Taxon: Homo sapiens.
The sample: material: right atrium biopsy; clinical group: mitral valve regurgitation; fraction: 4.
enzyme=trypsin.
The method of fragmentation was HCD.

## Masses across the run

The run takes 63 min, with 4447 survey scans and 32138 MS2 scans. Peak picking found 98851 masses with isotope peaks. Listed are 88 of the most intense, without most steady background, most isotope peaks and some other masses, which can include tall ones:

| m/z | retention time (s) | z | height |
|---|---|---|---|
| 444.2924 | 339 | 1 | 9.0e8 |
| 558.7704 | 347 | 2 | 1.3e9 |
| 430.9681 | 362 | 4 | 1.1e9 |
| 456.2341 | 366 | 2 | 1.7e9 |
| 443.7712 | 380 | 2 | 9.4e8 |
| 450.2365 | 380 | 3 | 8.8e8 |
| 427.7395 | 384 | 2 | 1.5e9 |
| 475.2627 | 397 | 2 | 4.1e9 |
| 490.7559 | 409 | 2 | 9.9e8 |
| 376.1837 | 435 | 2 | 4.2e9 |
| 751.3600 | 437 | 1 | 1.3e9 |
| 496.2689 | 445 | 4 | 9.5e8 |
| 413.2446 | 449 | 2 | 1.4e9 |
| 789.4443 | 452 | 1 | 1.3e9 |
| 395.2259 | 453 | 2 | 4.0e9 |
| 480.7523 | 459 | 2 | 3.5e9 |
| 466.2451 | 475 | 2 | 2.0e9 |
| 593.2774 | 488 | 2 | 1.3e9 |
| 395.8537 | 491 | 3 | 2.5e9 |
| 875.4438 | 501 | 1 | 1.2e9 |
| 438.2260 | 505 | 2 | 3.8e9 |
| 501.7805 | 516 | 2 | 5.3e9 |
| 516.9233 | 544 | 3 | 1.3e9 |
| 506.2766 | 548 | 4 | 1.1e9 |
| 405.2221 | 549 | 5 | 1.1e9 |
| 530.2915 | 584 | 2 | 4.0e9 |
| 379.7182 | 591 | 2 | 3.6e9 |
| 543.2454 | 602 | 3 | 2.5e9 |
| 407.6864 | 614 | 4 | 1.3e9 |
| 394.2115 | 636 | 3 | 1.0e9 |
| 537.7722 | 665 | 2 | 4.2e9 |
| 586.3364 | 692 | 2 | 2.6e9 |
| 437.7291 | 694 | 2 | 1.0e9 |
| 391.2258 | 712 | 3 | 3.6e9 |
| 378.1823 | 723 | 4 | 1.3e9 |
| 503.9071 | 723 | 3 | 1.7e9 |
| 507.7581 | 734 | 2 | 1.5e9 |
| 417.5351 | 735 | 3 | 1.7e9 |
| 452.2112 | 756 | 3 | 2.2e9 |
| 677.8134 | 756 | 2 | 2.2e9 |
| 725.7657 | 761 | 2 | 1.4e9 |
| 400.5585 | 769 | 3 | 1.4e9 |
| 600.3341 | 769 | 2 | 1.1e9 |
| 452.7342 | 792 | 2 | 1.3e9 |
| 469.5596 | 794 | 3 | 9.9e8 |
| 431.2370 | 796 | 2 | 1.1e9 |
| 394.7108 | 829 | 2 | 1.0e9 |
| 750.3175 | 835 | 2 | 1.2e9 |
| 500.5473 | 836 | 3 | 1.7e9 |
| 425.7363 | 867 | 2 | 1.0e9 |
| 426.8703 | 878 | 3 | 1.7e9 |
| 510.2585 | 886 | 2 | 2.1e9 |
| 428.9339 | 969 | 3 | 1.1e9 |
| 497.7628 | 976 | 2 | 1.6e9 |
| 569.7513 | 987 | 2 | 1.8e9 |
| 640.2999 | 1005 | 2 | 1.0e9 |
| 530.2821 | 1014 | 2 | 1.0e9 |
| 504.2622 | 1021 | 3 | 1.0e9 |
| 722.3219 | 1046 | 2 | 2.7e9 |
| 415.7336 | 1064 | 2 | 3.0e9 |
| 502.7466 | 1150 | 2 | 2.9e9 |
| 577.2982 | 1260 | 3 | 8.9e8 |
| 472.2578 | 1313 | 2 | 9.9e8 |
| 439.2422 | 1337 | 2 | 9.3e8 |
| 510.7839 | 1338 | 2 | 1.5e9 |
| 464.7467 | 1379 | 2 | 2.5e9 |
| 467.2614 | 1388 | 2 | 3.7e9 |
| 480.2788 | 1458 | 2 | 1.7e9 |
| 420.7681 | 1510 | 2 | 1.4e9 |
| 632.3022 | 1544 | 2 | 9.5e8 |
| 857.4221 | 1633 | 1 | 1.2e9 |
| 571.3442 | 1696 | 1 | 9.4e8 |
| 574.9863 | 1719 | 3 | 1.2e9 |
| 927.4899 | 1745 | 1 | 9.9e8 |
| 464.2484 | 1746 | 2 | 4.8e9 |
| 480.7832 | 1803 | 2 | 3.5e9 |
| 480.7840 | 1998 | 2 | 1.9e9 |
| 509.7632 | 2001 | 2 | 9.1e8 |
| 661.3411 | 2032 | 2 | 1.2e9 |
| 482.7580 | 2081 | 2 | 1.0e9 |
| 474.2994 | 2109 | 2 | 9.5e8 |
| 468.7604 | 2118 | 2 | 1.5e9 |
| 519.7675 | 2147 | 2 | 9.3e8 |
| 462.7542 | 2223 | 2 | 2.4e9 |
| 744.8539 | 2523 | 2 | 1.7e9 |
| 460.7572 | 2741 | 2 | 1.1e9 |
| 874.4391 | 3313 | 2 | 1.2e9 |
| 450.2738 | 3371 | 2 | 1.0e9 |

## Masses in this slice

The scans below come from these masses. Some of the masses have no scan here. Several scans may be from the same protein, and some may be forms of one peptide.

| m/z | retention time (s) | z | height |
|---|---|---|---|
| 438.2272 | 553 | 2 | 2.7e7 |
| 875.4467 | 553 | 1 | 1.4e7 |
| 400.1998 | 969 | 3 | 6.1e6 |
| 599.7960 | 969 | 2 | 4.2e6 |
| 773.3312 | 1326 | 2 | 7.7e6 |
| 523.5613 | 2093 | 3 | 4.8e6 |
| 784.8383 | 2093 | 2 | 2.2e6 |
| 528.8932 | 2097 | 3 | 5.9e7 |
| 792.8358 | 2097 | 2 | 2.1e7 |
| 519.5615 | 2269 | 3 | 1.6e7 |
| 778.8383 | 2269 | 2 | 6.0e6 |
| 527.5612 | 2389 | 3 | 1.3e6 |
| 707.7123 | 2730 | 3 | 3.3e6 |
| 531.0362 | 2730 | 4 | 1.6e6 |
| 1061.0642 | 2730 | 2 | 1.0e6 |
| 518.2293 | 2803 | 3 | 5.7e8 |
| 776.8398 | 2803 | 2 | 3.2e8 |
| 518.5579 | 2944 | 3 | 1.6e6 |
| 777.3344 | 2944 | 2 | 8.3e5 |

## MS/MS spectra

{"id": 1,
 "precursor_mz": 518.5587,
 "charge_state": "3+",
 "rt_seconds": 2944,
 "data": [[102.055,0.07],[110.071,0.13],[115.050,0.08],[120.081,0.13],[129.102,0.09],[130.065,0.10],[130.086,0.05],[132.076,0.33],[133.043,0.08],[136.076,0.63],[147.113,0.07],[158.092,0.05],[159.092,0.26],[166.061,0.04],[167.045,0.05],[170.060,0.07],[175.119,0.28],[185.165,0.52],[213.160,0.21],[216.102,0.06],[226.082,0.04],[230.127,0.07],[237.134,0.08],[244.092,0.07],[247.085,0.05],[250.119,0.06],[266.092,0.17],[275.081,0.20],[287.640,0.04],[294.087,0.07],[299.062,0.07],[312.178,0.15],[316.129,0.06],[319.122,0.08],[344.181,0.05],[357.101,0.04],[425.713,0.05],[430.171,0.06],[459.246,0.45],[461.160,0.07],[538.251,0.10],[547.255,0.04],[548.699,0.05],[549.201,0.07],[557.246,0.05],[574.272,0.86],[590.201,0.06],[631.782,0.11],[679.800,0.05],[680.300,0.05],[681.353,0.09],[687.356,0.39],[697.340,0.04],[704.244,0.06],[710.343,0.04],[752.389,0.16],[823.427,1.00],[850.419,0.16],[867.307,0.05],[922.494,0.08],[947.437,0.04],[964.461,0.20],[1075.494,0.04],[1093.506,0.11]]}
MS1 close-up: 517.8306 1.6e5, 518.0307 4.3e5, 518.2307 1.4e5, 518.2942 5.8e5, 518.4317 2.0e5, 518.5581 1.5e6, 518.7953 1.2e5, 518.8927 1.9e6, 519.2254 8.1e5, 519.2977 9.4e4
Fragment annotation: y1+ at 175.119; y2+ at 312.178; y3+ at 459.246; y3++ at 230.127; y4+ at 574.272; y4++ at 287.640; y5+ at 687.356; y5++ at 344.181; y6+ at 850.419; y6++ at 425.713; y7+ at 964.461; y8+ at 1093.506; y8++ at 547.255; b2+ at 275.081; b3+ at 461.160; b4+ at 590.201; b5+ at 704.244; b6+ at 867.307; y1-NH3+ at 158.092; y4-NH3+ at 557.246; y7-NH3+ at 947.437; y8-H2O+ at 1075.494; y8-H2O++ at 538.251; y9-NH3++ at 631.782; a2+ at 247.085; internal-Q[Deamidated]N at 244.092; internal-WQ[Deamidated] at 316.129; internal-WQ[Deamidated]N at 430.171; immonium H at 110.071; immonium F at 120.081; immonium C(cam) at 133.043; immonium Y at 136.076; immonium W at 159.092
First choice: NC[Carbamidomethyl]WQ[Deamidated]NYLDFHR (0.99)
Protein: Cytochrome c oxidase subunit 6B1 (COX6B1, P14854)

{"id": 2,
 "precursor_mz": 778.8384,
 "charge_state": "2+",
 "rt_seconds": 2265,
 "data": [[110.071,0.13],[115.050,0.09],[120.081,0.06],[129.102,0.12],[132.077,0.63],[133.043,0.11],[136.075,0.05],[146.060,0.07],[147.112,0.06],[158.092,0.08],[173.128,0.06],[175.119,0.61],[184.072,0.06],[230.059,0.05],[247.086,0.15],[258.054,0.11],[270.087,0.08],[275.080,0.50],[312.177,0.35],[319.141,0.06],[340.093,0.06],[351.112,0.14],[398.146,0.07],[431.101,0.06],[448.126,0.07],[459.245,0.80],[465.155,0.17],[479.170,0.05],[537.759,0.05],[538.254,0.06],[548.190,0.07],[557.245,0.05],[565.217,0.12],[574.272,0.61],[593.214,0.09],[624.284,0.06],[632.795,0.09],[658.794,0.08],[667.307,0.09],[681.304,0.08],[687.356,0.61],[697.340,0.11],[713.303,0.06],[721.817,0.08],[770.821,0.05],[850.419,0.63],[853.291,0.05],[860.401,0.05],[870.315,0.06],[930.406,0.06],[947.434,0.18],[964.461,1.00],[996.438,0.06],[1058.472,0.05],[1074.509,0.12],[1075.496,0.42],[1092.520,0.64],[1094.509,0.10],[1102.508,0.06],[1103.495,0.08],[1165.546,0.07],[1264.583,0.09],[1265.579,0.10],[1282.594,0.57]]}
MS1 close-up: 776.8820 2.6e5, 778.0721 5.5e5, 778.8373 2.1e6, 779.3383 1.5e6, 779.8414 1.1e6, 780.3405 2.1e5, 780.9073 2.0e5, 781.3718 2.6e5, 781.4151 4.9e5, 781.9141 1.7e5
Relative to scan 1, the neutral mass is about 3.01 Da heavier. The peaks in common include scan 1's b2+, y1+, y2+, y3+, y4+, y5+, y6+ and y7+. Moved by the same mass: scan 1's b4+ to 593.214, b6+ to 870.315.
Fragment annotation: y1+ at 175.119; y2+ at 312.177; y3+ at 459.245; y4+ at 574.272; y5+ at 687.356; y6+ at 850.419; y7+ at 964.461; y8+ at 1092.520; y9+ at 1282.594; y10++ at 721.817; b2+ at 275.080; b3+ at 465.155; b4+ at 593.214; b6+ at 870.315; y1-NH3+ at 158.092; y4-NH3+ at 557.245; y7-NH3+ at 947.434; y8-H2O+ at 1074.509; y8-NH3+ at 1075.496; y8-H2O++ at 537.759; y8-NH3++ at 538.254; y9-H2O+ at 1264.583; y9-H2O++ at 632.795; y10-NH3++ at 713.303; b2-NH3+ at 258.054; b3-NH3+ at 448.126; b6-NH3+ at 853.291; a2+ at 247.086; a4+ at 565.217; internal-W[Trp->Kynurenin]Q at 319.141; internal-C[Carbamidomethyl]W[Trp->Kynurenin] at 351.112; internal-C[Carbamidomethyl]W[Trp->Kynurenin]Q at 479.170; immonium H at 110.071; immonium F at 120.081; immonium C(cam) at 133.043; immonium Y at 136.075; y9-H2O+ isotope at 1265.579
First choice: NC[Carbamidomethyl]W[Trp->Kynurenin]QNYLDFHR (0.90)
Protein: Cytochrome c oxidase subunit 6B1 (COX6B1, P14854)

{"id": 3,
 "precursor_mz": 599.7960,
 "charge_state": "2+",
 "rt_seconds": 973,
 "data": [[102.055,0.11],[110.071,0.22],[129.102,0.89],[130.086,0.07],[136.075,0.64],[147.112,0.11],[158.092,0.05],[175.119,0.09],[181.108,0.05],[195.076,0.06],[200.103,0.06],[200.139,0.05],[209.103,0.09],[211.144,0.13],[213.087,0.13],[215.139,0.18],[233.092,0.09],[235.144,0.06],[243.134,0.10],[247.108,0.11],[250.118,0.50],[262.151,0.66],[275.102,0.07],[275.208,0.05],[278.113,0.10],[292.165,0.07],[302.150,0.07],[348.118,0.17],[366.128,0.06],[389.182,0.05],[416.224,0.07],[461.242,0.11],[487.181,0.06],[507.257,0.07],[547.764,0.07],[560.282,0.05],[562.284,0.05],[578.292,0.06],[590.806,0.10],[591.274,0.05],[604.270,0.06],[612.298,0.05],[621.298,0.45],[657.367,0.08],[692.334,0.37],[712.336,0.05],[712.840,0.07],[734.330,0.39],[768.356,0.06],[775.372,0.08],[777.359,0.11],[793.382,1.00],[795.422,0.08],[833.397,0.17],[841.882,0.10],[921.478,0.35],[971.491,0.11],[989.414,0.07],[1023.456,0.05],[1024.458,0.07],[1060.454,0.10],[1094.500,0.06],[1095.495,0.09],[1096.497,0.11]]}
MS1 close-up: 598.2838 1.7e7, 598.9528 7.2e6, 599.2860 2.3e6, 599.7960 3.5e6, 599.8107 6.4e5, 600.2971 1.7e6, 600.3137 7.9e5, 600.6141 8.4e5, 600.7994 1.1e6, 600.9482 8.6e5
Fragment annotation: y1+ at 175.119; y2+ at 262.151; y5+ at 621.298; y6+ at 692.334; y7+ at 793.382; y8+ at 921.478; y8++ at 461.242; b2+ at 278.113; b4+ at 507.257; b5+ at 578.292; y1-NH3+ at 158.092; y5-NH3+ at 604.270; y5-H2O++ at 302.150; y7-H2O+ at 775.372; b3-NH3+ at 389.182; b5-H2O+ at 560.282; a2+ at 250.118; internal-YK at 292.165; immonium Y at 136.075
First choice: NYKTAPFDSR (0.99)
Protein: Cytochrome c oxidase subunit 6B1 (COX6B1, P14854)

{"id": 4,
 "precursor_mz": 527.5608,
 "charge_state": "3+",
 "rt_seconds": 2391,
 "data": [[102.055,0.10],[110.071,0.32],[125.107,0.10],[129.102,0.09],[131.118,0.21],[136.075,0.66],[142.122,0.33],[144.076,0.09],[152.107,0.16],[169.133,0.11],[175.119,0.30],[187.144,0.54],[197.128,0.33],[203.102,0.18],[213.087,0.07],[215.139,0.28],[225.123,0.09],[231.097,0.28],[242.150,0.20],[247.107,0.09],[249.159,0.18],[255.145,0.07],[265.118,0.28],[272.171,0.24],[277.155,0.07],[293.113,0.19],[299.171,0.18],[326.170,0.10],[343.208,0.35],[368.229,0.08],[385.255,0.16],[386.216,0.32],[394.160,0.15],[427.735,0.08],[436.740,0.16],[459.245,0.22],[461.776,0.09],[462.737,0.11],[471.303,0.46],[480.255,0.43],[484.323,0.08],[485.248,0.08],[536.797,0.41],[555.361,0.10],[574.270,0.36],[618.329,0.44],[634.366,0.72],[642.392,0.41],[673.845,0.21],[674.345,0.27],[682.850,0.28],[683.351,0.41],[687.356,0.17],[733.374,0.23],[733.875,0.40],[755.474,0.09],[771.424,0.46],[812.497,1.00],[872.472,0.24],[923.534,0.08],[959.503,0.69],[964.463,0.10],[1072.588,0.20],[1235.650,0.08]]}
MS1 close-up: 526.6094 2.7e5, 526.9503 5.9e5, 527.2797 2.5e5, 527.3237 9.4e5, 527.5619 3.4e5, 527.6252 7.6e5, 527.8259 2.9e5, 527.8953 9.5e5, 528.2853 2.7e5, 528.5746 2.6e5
Fragment annotation: y1+ at 175.119; y3+ at 459.245; y4+ at 574.270; y5+ at 687.356; y7+ at 964.463; immonium H at 110.071; immonium Y at 136.075
First choice: [Formyl]-NC[Carbamidomethyl]WQNYLDFHR (0.35) / none of these (0.65)
Protein: Cytochrome c oxidase subunit 6B1 (COX6B1, P14854), if the peptide is right

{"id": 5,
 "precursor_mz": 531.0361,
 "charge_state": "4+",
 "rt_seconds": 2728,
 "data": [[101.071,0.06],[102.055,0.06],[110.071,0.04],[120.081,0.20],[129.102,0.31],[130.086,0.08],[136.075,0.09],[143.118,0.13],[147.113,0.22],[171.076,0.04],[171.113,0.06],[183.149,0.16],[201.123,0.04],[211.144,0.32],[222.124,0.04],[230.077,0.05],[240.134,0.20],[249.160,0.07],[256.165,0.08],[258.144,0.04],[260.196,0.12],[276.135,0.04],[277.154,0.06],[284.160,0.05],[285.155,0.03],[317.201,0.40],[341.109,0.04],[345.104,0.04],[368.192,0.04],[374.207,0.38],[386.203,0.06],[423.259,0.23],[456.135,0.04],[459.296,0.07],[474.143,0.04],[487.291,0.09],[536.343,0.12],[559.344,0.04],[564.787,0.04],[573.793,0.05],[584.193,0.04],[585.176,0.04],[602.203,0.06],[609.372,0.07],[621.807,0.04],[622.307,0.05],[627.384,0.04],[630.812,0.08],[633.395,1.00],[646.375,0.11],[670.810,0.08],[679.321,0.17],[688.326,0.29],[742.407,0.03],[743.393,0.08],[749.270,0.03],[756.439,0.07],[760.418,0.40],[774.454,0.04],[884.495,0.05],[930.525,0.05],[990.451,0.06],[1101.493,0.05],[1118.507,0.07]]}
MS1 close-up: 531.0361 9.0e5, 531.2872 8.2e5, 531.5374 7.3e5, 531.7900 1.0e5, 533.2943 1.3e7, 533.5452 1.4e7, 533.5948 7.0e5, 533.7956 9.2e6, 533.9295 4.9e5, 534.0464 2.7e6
Fragment annotation: y1+ at 147.113; y2+ at 260.196; y3+ at 423.259; y4+ at 536.343; y5+ at 633.395; y5++ at 317.201; b2+ at 258.144; b3+ at 386.203; b5+ at 627.384; b6+ at 774.454; b9++ at 573.793; b10++ at 630.812; b11++ at 688.326; y1-H2O+ at 129.102; y1-NH3+ at 130.086; b2-H2O+ at 240.134; b3-H2O+ at 368.192; b5-H2O+ at 609.372; b6-H2O+ at 756.439; b7-H2O+ at 884.495; b9-H2O++ at 564.787; b10-H2O++ at 621.807; b11-H2O++ at 679.321; a1+ at 102.055; internal-IP-CO at 183.149; internal-IP at 211.144; internal-DN at 230.077; internal-LY-CO at 249.160; internal-FQ at 276.135; internal-LY at 277.154; internal-DND at 345.104; internal-PLY at 374.207; internal-EDND at 474.143; internal-IPLY at 487.291; immonium Q at 101.071; immonium F at 120.081; immonium Y at 136.075; b10-H2O++ isotope at 622.307
First choice: EKQKLFQEDNDIPLYLK (0.99)
Protein: Cytochrome c oxidase subunit 7A1, mitochondrial (COX7A1, P24310)

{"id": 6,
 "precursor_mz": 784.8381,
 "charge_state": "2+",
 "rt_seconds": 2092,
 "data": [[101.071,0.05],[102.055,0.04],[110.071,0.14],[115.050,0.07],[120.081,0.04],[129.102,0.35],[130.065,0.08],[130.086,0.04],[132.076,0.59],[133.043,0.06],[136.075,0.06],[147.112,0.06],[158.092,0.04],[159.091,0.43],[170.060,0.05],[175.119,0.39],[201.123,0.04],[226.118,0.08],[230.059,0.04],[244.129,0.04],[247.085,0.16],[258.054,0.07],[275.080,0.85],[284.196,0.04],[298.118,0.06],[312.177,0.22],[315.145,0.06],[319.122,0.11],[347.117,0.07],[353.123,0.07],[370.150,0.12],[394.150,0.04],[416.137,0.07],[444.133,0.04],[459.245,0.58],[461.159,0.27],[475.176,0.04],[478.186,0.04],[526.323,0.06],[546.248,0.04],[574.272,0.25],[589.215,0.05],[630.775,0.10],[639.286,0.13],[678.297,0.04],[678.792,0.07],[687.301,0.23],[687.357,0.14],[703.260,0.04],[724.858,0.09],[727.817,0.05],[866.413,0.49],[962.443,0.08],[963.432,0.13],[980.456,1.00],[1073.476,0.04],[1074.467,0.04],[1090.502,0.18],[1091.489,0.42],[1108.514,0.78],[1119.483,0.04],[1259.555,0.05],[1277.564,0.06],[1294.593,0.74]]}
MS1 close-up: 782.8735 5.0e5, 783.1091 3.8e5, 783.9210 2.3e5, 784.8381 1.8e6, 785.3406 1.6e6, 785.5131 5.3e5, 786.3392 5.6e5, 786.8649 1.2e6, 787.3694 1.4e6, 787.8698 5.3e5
Fragment annotation: none made
First choice: unidentified

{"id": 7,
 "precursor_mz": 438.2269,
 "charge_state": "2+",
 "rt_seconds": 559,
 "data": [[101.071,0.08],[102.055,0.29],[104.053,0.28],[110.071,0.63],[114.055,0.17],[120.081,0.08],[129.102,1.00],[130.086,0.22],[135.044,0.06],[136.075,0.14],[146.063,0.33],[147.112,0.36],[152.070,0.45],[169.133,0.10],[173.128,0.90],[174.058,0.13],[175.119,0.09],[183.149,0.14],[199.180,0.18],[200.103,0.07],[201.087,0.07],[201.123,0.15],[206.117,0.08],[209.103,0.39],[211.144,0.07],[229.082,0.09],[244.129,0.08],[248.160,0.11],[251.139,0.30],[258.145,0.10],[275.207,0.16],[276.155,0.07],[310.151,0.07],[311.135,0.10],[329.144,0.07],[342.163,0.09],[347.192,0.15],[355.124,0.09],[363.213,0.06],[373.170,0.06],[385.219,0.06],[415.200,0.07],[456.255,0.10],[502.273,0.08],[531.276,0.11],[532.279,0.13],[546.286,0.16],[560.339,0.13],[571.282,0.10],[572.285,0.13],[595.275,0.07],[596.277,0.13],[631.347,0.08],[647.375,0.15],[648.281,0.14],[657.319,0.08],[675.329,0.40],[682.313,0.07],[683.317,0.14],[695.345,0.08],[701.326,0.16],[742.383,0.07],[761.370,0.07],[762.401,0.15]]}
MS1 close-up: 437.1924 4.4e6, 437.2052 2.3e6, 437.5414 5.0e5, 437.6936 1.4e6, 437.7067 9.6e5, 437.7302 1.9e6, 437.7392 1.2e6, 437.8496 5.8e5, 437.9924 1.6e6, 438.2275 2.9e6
Fragment annotation: y1+ at 147.112; y2+ at 275.207; y5+ at 560.339; y6+ at 647.375; y7+ at 762.401; b1+ at 114.055; b2+ at 229.082; y1-H2O+ at 129.102; y1-NH3+ at 130.086; b4-H2O+ at 355.124; a2+ at 201.087
First choice: [Acetyl]-ADSGLDKK (0.90) / SLEAQAEK (0.05)
Protein: Serine/threonine-protein kinase 33 (STK33, Q9BYT3)

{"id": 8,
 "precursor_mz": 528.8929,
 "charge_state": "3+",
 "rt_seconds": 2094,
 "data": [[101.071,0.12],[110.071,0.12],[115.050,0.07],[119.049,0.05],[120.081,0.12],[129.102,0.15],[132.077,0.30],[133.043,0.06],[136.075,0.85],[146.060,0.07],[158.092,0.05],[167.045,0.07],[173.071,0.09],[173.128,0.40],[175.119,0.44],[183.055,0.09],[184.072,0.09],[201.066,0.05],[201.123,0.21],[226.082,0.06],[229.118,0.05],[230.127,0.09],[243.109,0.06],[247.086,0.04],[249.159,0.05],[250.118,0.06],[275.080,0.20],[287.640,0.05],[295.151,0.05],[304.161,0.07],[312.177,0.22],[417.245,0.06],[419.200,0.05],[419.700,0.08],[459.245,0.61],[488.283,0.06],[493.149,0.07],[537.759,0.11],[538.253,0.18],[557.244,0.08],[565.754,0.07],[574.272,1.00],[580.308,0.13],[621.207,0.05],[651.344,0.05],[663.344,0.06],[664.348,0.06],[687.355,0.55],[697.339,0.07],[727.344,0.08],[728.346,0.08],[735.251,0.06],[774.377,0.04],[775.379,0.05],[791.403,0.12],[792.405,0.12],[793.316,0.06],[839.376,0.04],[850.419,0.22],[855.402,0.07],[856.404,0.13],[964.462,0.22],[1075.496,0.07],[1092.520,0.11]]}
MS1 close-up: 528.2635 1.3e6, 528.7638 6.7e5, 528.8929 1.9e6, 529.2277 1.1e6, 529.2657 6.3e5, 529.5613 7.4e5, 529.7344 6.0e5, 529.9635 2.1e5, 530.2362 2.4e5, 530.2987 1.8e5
Relative to scan 2, this peptide measures about 27.99 Da heavier. Shared peaks include that scan's y1+, y2+, y3+, y4+, y5+, y6+, y7+ and y8+. Shifted by that mass: that scan's b3+ to 493.149, b4+ to 621.207.
Fragment annotation: y1+ at 175.119; y2+ at 312.177; y3+ at 459.245; y3++ at 230.127; y4+ at 574.272; y4++ at 287.640; y5+ at 687.355; y6+ at 850.419; y7+ at 964.462; y8+ at 1092.520; b2+ at 275.080; b3+ at 493.149; b4+ at 621.207; b5+ at 735.251; y1-NH3+ at 158.092; y2-NH3+ at 295.151; y4-NH3+ at 557.244; y8-NH3+ at 1075.496; y8-H2O++ at 537.759; y8-NH3++ at 538.253; a2+ at 247.086; internal-LD-CO at 201.123; internal-LD at 229.118; internal-QN at 243.109; immonium Q at 101.071; immonium H at 110.071; immonium F at 120.081; immonium C(cam) at 133.043; immonium Y at 136.075
First choice: NC[Carbamidomethyl]W[Dioxidation]QNYLDFHR (0.90)
Protein: Cytochrome c oxidase subunit 6B1 (COX6B1, P14854)

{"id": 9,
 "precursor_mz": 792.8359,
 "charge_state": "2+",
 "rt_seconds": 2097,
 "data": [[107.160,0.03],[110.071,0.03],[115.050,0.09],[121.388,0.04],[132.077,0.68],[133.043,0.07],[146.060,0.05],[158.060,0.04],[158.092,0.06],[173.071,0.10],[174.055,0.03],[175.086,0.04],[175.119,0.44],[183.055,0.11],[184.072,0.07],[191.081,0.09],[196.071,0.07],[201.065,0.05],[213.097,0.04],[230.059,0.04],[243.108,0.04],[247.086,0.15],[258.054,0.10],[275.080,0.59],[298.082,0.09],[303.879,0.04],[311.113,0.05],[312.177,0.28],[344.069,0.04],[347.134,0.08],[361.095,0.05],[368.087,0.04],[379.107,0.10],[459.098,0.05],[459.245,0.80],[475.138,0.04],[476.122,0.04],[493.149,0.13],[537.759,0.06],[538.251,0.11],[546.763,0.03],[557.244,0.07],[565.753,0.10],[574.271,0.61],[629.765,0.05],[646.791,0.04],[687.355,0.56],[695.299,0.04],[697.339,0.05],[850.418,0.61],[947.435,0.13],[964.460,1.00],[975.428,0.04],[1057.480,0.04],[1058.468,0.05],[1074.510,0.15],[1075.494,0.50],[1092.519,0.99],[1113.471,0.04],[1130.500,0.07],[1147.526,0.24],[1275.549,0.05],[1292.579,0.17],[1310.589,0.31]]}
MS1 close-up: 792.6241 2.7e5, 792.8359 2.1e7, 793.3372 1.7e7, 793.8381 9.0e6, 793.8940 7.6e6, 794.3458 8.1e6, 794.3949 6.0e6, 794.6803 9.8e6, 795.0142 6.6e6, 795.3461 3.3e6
Same neutral mass as scan 8, in a different charge state and at about the same time. Shared peaks include that scan's y1+, y2+, y3+, y4+, y5+, y6+, y7+ and y8+.
Fragment annotation: y1+ at 175.119; y2+ at 312.177; y3+ at 459.245; y4+ at 574.271; y5+ at 687.355; y6+ at 850.418; y7+ at 964.460; y8+ at 1092.519; y8++ at 546.763; y9+ at 1310.589; b2+ at 275.080; b3+ at 493.149; y1-NH3+ at 158.092; y4-NH3+ at 557.244; y7-NH3+ at 947.435; y8-H2O+ at 1074.510; y8-NH3+ at 1075.494; y8-H2O++ at 537.759; y8-NH3++ at 538.251; y9-H2O+ at 1292.579; y9-H2O++ at 646.791; b2-NH3+ at 258.054; b3-H2O+ at 475.138; b3-NH3+ at 476.122; a2+ at 247.086; internal-QN at 243.108; internal-W[Dioxidation]Q at 347.134; internal-C[Carbamidomethyl]W[Dioxidation] at 379.107; immonium H at 110.071; immonium C(cam) at 133.043
First choice: NC[Carbamidomethyl]W[Dioxidation]QNYLDFHR (0.90)
Protein: Cytochrome c oxidase subunit 6B1 (COX6B1, P14854)

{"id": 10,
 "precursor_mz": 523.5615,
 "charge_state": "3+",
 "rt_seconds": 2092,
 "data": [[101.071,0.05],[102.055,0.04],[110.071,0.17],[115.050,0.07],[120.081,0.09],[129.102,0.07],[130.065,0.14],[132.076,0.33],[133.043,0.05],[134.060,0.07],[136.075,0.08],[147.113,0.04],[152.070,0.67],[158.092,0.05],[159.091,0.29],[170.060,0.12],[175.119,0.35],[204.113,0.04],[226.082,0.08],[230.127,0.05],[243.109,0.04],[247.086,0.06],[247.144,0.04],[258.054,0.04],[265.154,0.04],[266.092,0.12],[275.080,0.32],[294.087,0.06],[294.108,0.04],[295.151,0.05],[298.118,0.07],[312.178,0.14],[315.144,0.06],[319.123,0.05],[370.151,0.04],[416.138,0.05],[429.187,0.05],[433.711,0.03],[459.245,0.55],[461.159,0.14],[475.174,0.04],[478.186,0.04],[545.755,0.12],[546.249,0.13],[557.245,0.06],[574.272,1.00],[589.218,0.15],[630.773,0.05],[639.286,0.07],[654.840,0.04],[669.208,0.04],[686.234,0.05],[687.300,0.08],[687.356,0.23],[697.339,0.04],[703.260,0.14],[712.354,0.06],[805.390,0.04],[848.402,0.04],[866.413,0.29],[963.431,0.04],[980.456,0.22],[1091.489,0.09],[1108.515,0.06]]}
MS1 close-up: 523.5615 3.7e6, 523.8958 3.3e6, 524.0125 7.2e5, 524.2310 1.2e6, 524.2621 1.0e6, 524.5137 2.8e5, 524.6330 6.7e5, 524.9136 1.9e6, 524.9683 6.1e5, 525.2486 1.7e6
Fragment annotation: none made
First choice: no peptide assigned

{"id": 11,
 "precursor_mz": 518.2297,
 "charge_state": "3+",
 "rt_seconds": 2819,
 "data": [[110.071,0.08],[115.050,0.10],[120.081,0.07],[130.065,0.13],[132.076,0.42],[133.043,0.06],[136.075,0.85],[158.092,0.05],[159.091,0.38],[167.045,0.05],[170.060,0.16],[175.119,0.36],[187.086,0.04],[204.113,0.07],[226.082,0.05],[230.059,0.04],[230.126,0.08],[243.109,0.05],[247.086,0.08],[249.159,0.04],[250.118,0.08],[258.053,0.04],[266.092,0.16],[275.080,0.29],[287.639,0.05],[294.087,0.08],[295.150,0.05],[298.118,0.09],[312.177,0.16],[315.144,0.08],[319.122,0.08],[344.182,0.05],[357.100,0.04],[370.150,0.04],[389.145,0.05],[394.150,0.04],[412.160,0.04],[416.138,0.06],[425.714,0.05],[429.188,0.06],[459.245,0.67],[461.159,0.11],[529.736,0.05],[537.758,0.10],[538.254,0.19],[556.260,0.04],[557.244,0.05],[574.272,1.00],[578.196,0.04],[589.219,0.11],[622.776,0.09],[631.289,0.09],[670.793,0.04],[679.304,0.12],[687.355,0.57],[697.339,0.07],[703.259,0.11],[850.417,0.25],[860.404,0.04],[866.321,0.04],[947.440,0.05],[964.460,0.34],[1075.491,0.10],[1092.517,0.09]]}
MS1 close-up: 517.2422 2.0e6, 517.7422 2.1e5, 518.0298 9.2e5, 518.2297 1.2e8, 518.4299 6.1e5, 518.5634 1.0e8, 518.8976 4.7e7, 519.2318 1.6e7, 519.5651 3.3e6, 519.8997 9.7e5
Against scan 1, this peptide measures about 0.99 Da lighter. Recurring here: scan 1's y3++, y4+, y4++, y5+, y5++, y6+, y6++ and y7+. Moved by the same mass: that scan's b4+ to 589.219, b5+ to 703.259, b6+ to 866.321, y8+ to 1092.517.
Fragment annotation: y1+ at 175.119; y2+ at 312.177; y3+ at 459.245; y3++ at 230.126; y4+ at 574.272; y4++ at 287.639; y5+ at 687.355; y5++ at 344.182; y6+ at 850.417; y6++ at 425.714; y7+ at 964.460; y8+ at 1092.517; b2+ at 275.080; b3+ at 461.159; b4+ at 589.219; b5+ at 703.259; b6+ at 866.321; y1-NH3+ at 158.092; y2-NH3+ at 295.150; y4-H2O+ at 556.260; y4-NH3+ at 557.244; y7-NH3+ at 947.440; y8-NH3+ at 1075.491; y8-H2O++ at 537.758; y8-NH3++ at 538.254; y9-NH3++ at 631.289; b2-NH3+ at 258.053; a2+ at 247.086; internal-QN at 243.109; internal-WQ at 315.144; internal-WQN at 429.188; immonium H at 110.071; immonium F at 120.081; immonium C(cam) at 133.043; immonium Y at 136.075; immonium W at 159.091
First choice: NC[Carbamidomethyl]WQNYLDFHR (0.99)
Protein: Cytochrome c oxidase subunit 6B1 (COX6B1, P14854)

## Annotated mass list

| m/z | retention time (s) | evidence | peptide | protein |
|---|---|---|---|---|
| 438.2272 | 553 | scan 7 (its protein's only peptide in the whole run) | [Acetyl]-ADSGLDKK | STK33 (rests on one peptide) |
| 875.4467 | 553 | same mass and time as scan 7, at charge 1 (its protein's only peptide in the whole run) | [Acetyl]-ADSGLDKK | STK33 (rests on one peptide) |
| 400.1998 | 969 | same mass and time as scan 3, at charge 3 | NYKTAPFDSR | COX6B1 |
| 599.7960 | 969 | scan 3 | NYKTAPFDSR | COX6B1 |
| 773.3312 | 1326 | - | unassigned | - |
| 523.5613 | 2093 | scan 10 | unassigned | - |
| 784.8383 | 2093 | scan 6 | unassigned | - |
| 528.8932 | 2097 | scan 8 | NC[Carbamidomethyl]W[Dioxidation]QNYLDFHR | COX6B1 |
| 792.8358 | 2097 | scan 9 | NC[Carbamidomethyl]W[Dioxidation]QNYLDFHR | COX6B1 |
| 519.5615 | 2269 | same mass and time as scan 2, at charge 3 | NC[Carbamidomethyl]W[Trp->Kynurenin]QNYLDFHR | COX6B1 |
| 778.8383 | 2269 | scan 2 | NC[Carbamidomethyl]W[Trp->Kynurenin]QNYLDFHR | COX6B1 |
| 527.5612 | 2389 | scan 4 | [Formyl]-NC[Carbamidomethyl]WQNYLDFHR (only a guess) | COX6B1, if the peptide is right |
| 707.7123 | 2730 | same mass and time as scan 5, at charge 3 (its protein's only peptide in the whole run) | EKQKLFQEDNDIPLYLK | COX7A1 (rests on one peptide) |
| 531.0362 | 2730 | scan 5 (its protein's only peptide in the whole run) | EKQKLFQEDNDIPLYLK | COX7A1 (rests on one peptide) |
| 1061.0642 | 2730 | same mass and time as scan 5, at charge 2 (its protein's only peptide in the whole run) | EKQKLFQEDNDIPLYLK | COX7A1 (rests on one peptide) |
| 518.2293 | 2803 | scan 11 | NC[Carbamidomethyl]WQNYLDFHR | COX6B1 |
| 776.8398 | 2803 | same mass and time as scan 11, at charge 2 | NC[Carbamidomethyl]WQNYLDFHR | COX6B1 |
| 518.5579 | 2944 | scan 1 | NC[Carbamidomethyl]WQ[Deamidated]NYLDFHR | COX6B1 |
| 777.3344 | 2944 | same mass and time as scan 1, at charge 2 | NC[Carbamidomethyl]WQ[Deamidated]NYLDFHR | COX6B1 |

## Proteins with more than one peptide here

- Scans 1, 2, 3, 8, 9 and 11: 2 peptides of Cytochrome c oxidase subunit 6B1 (COX6B1, P14854). These scans cover residues 11-20 and 29-39 of its 86 residues. Scan 4 may belong here too.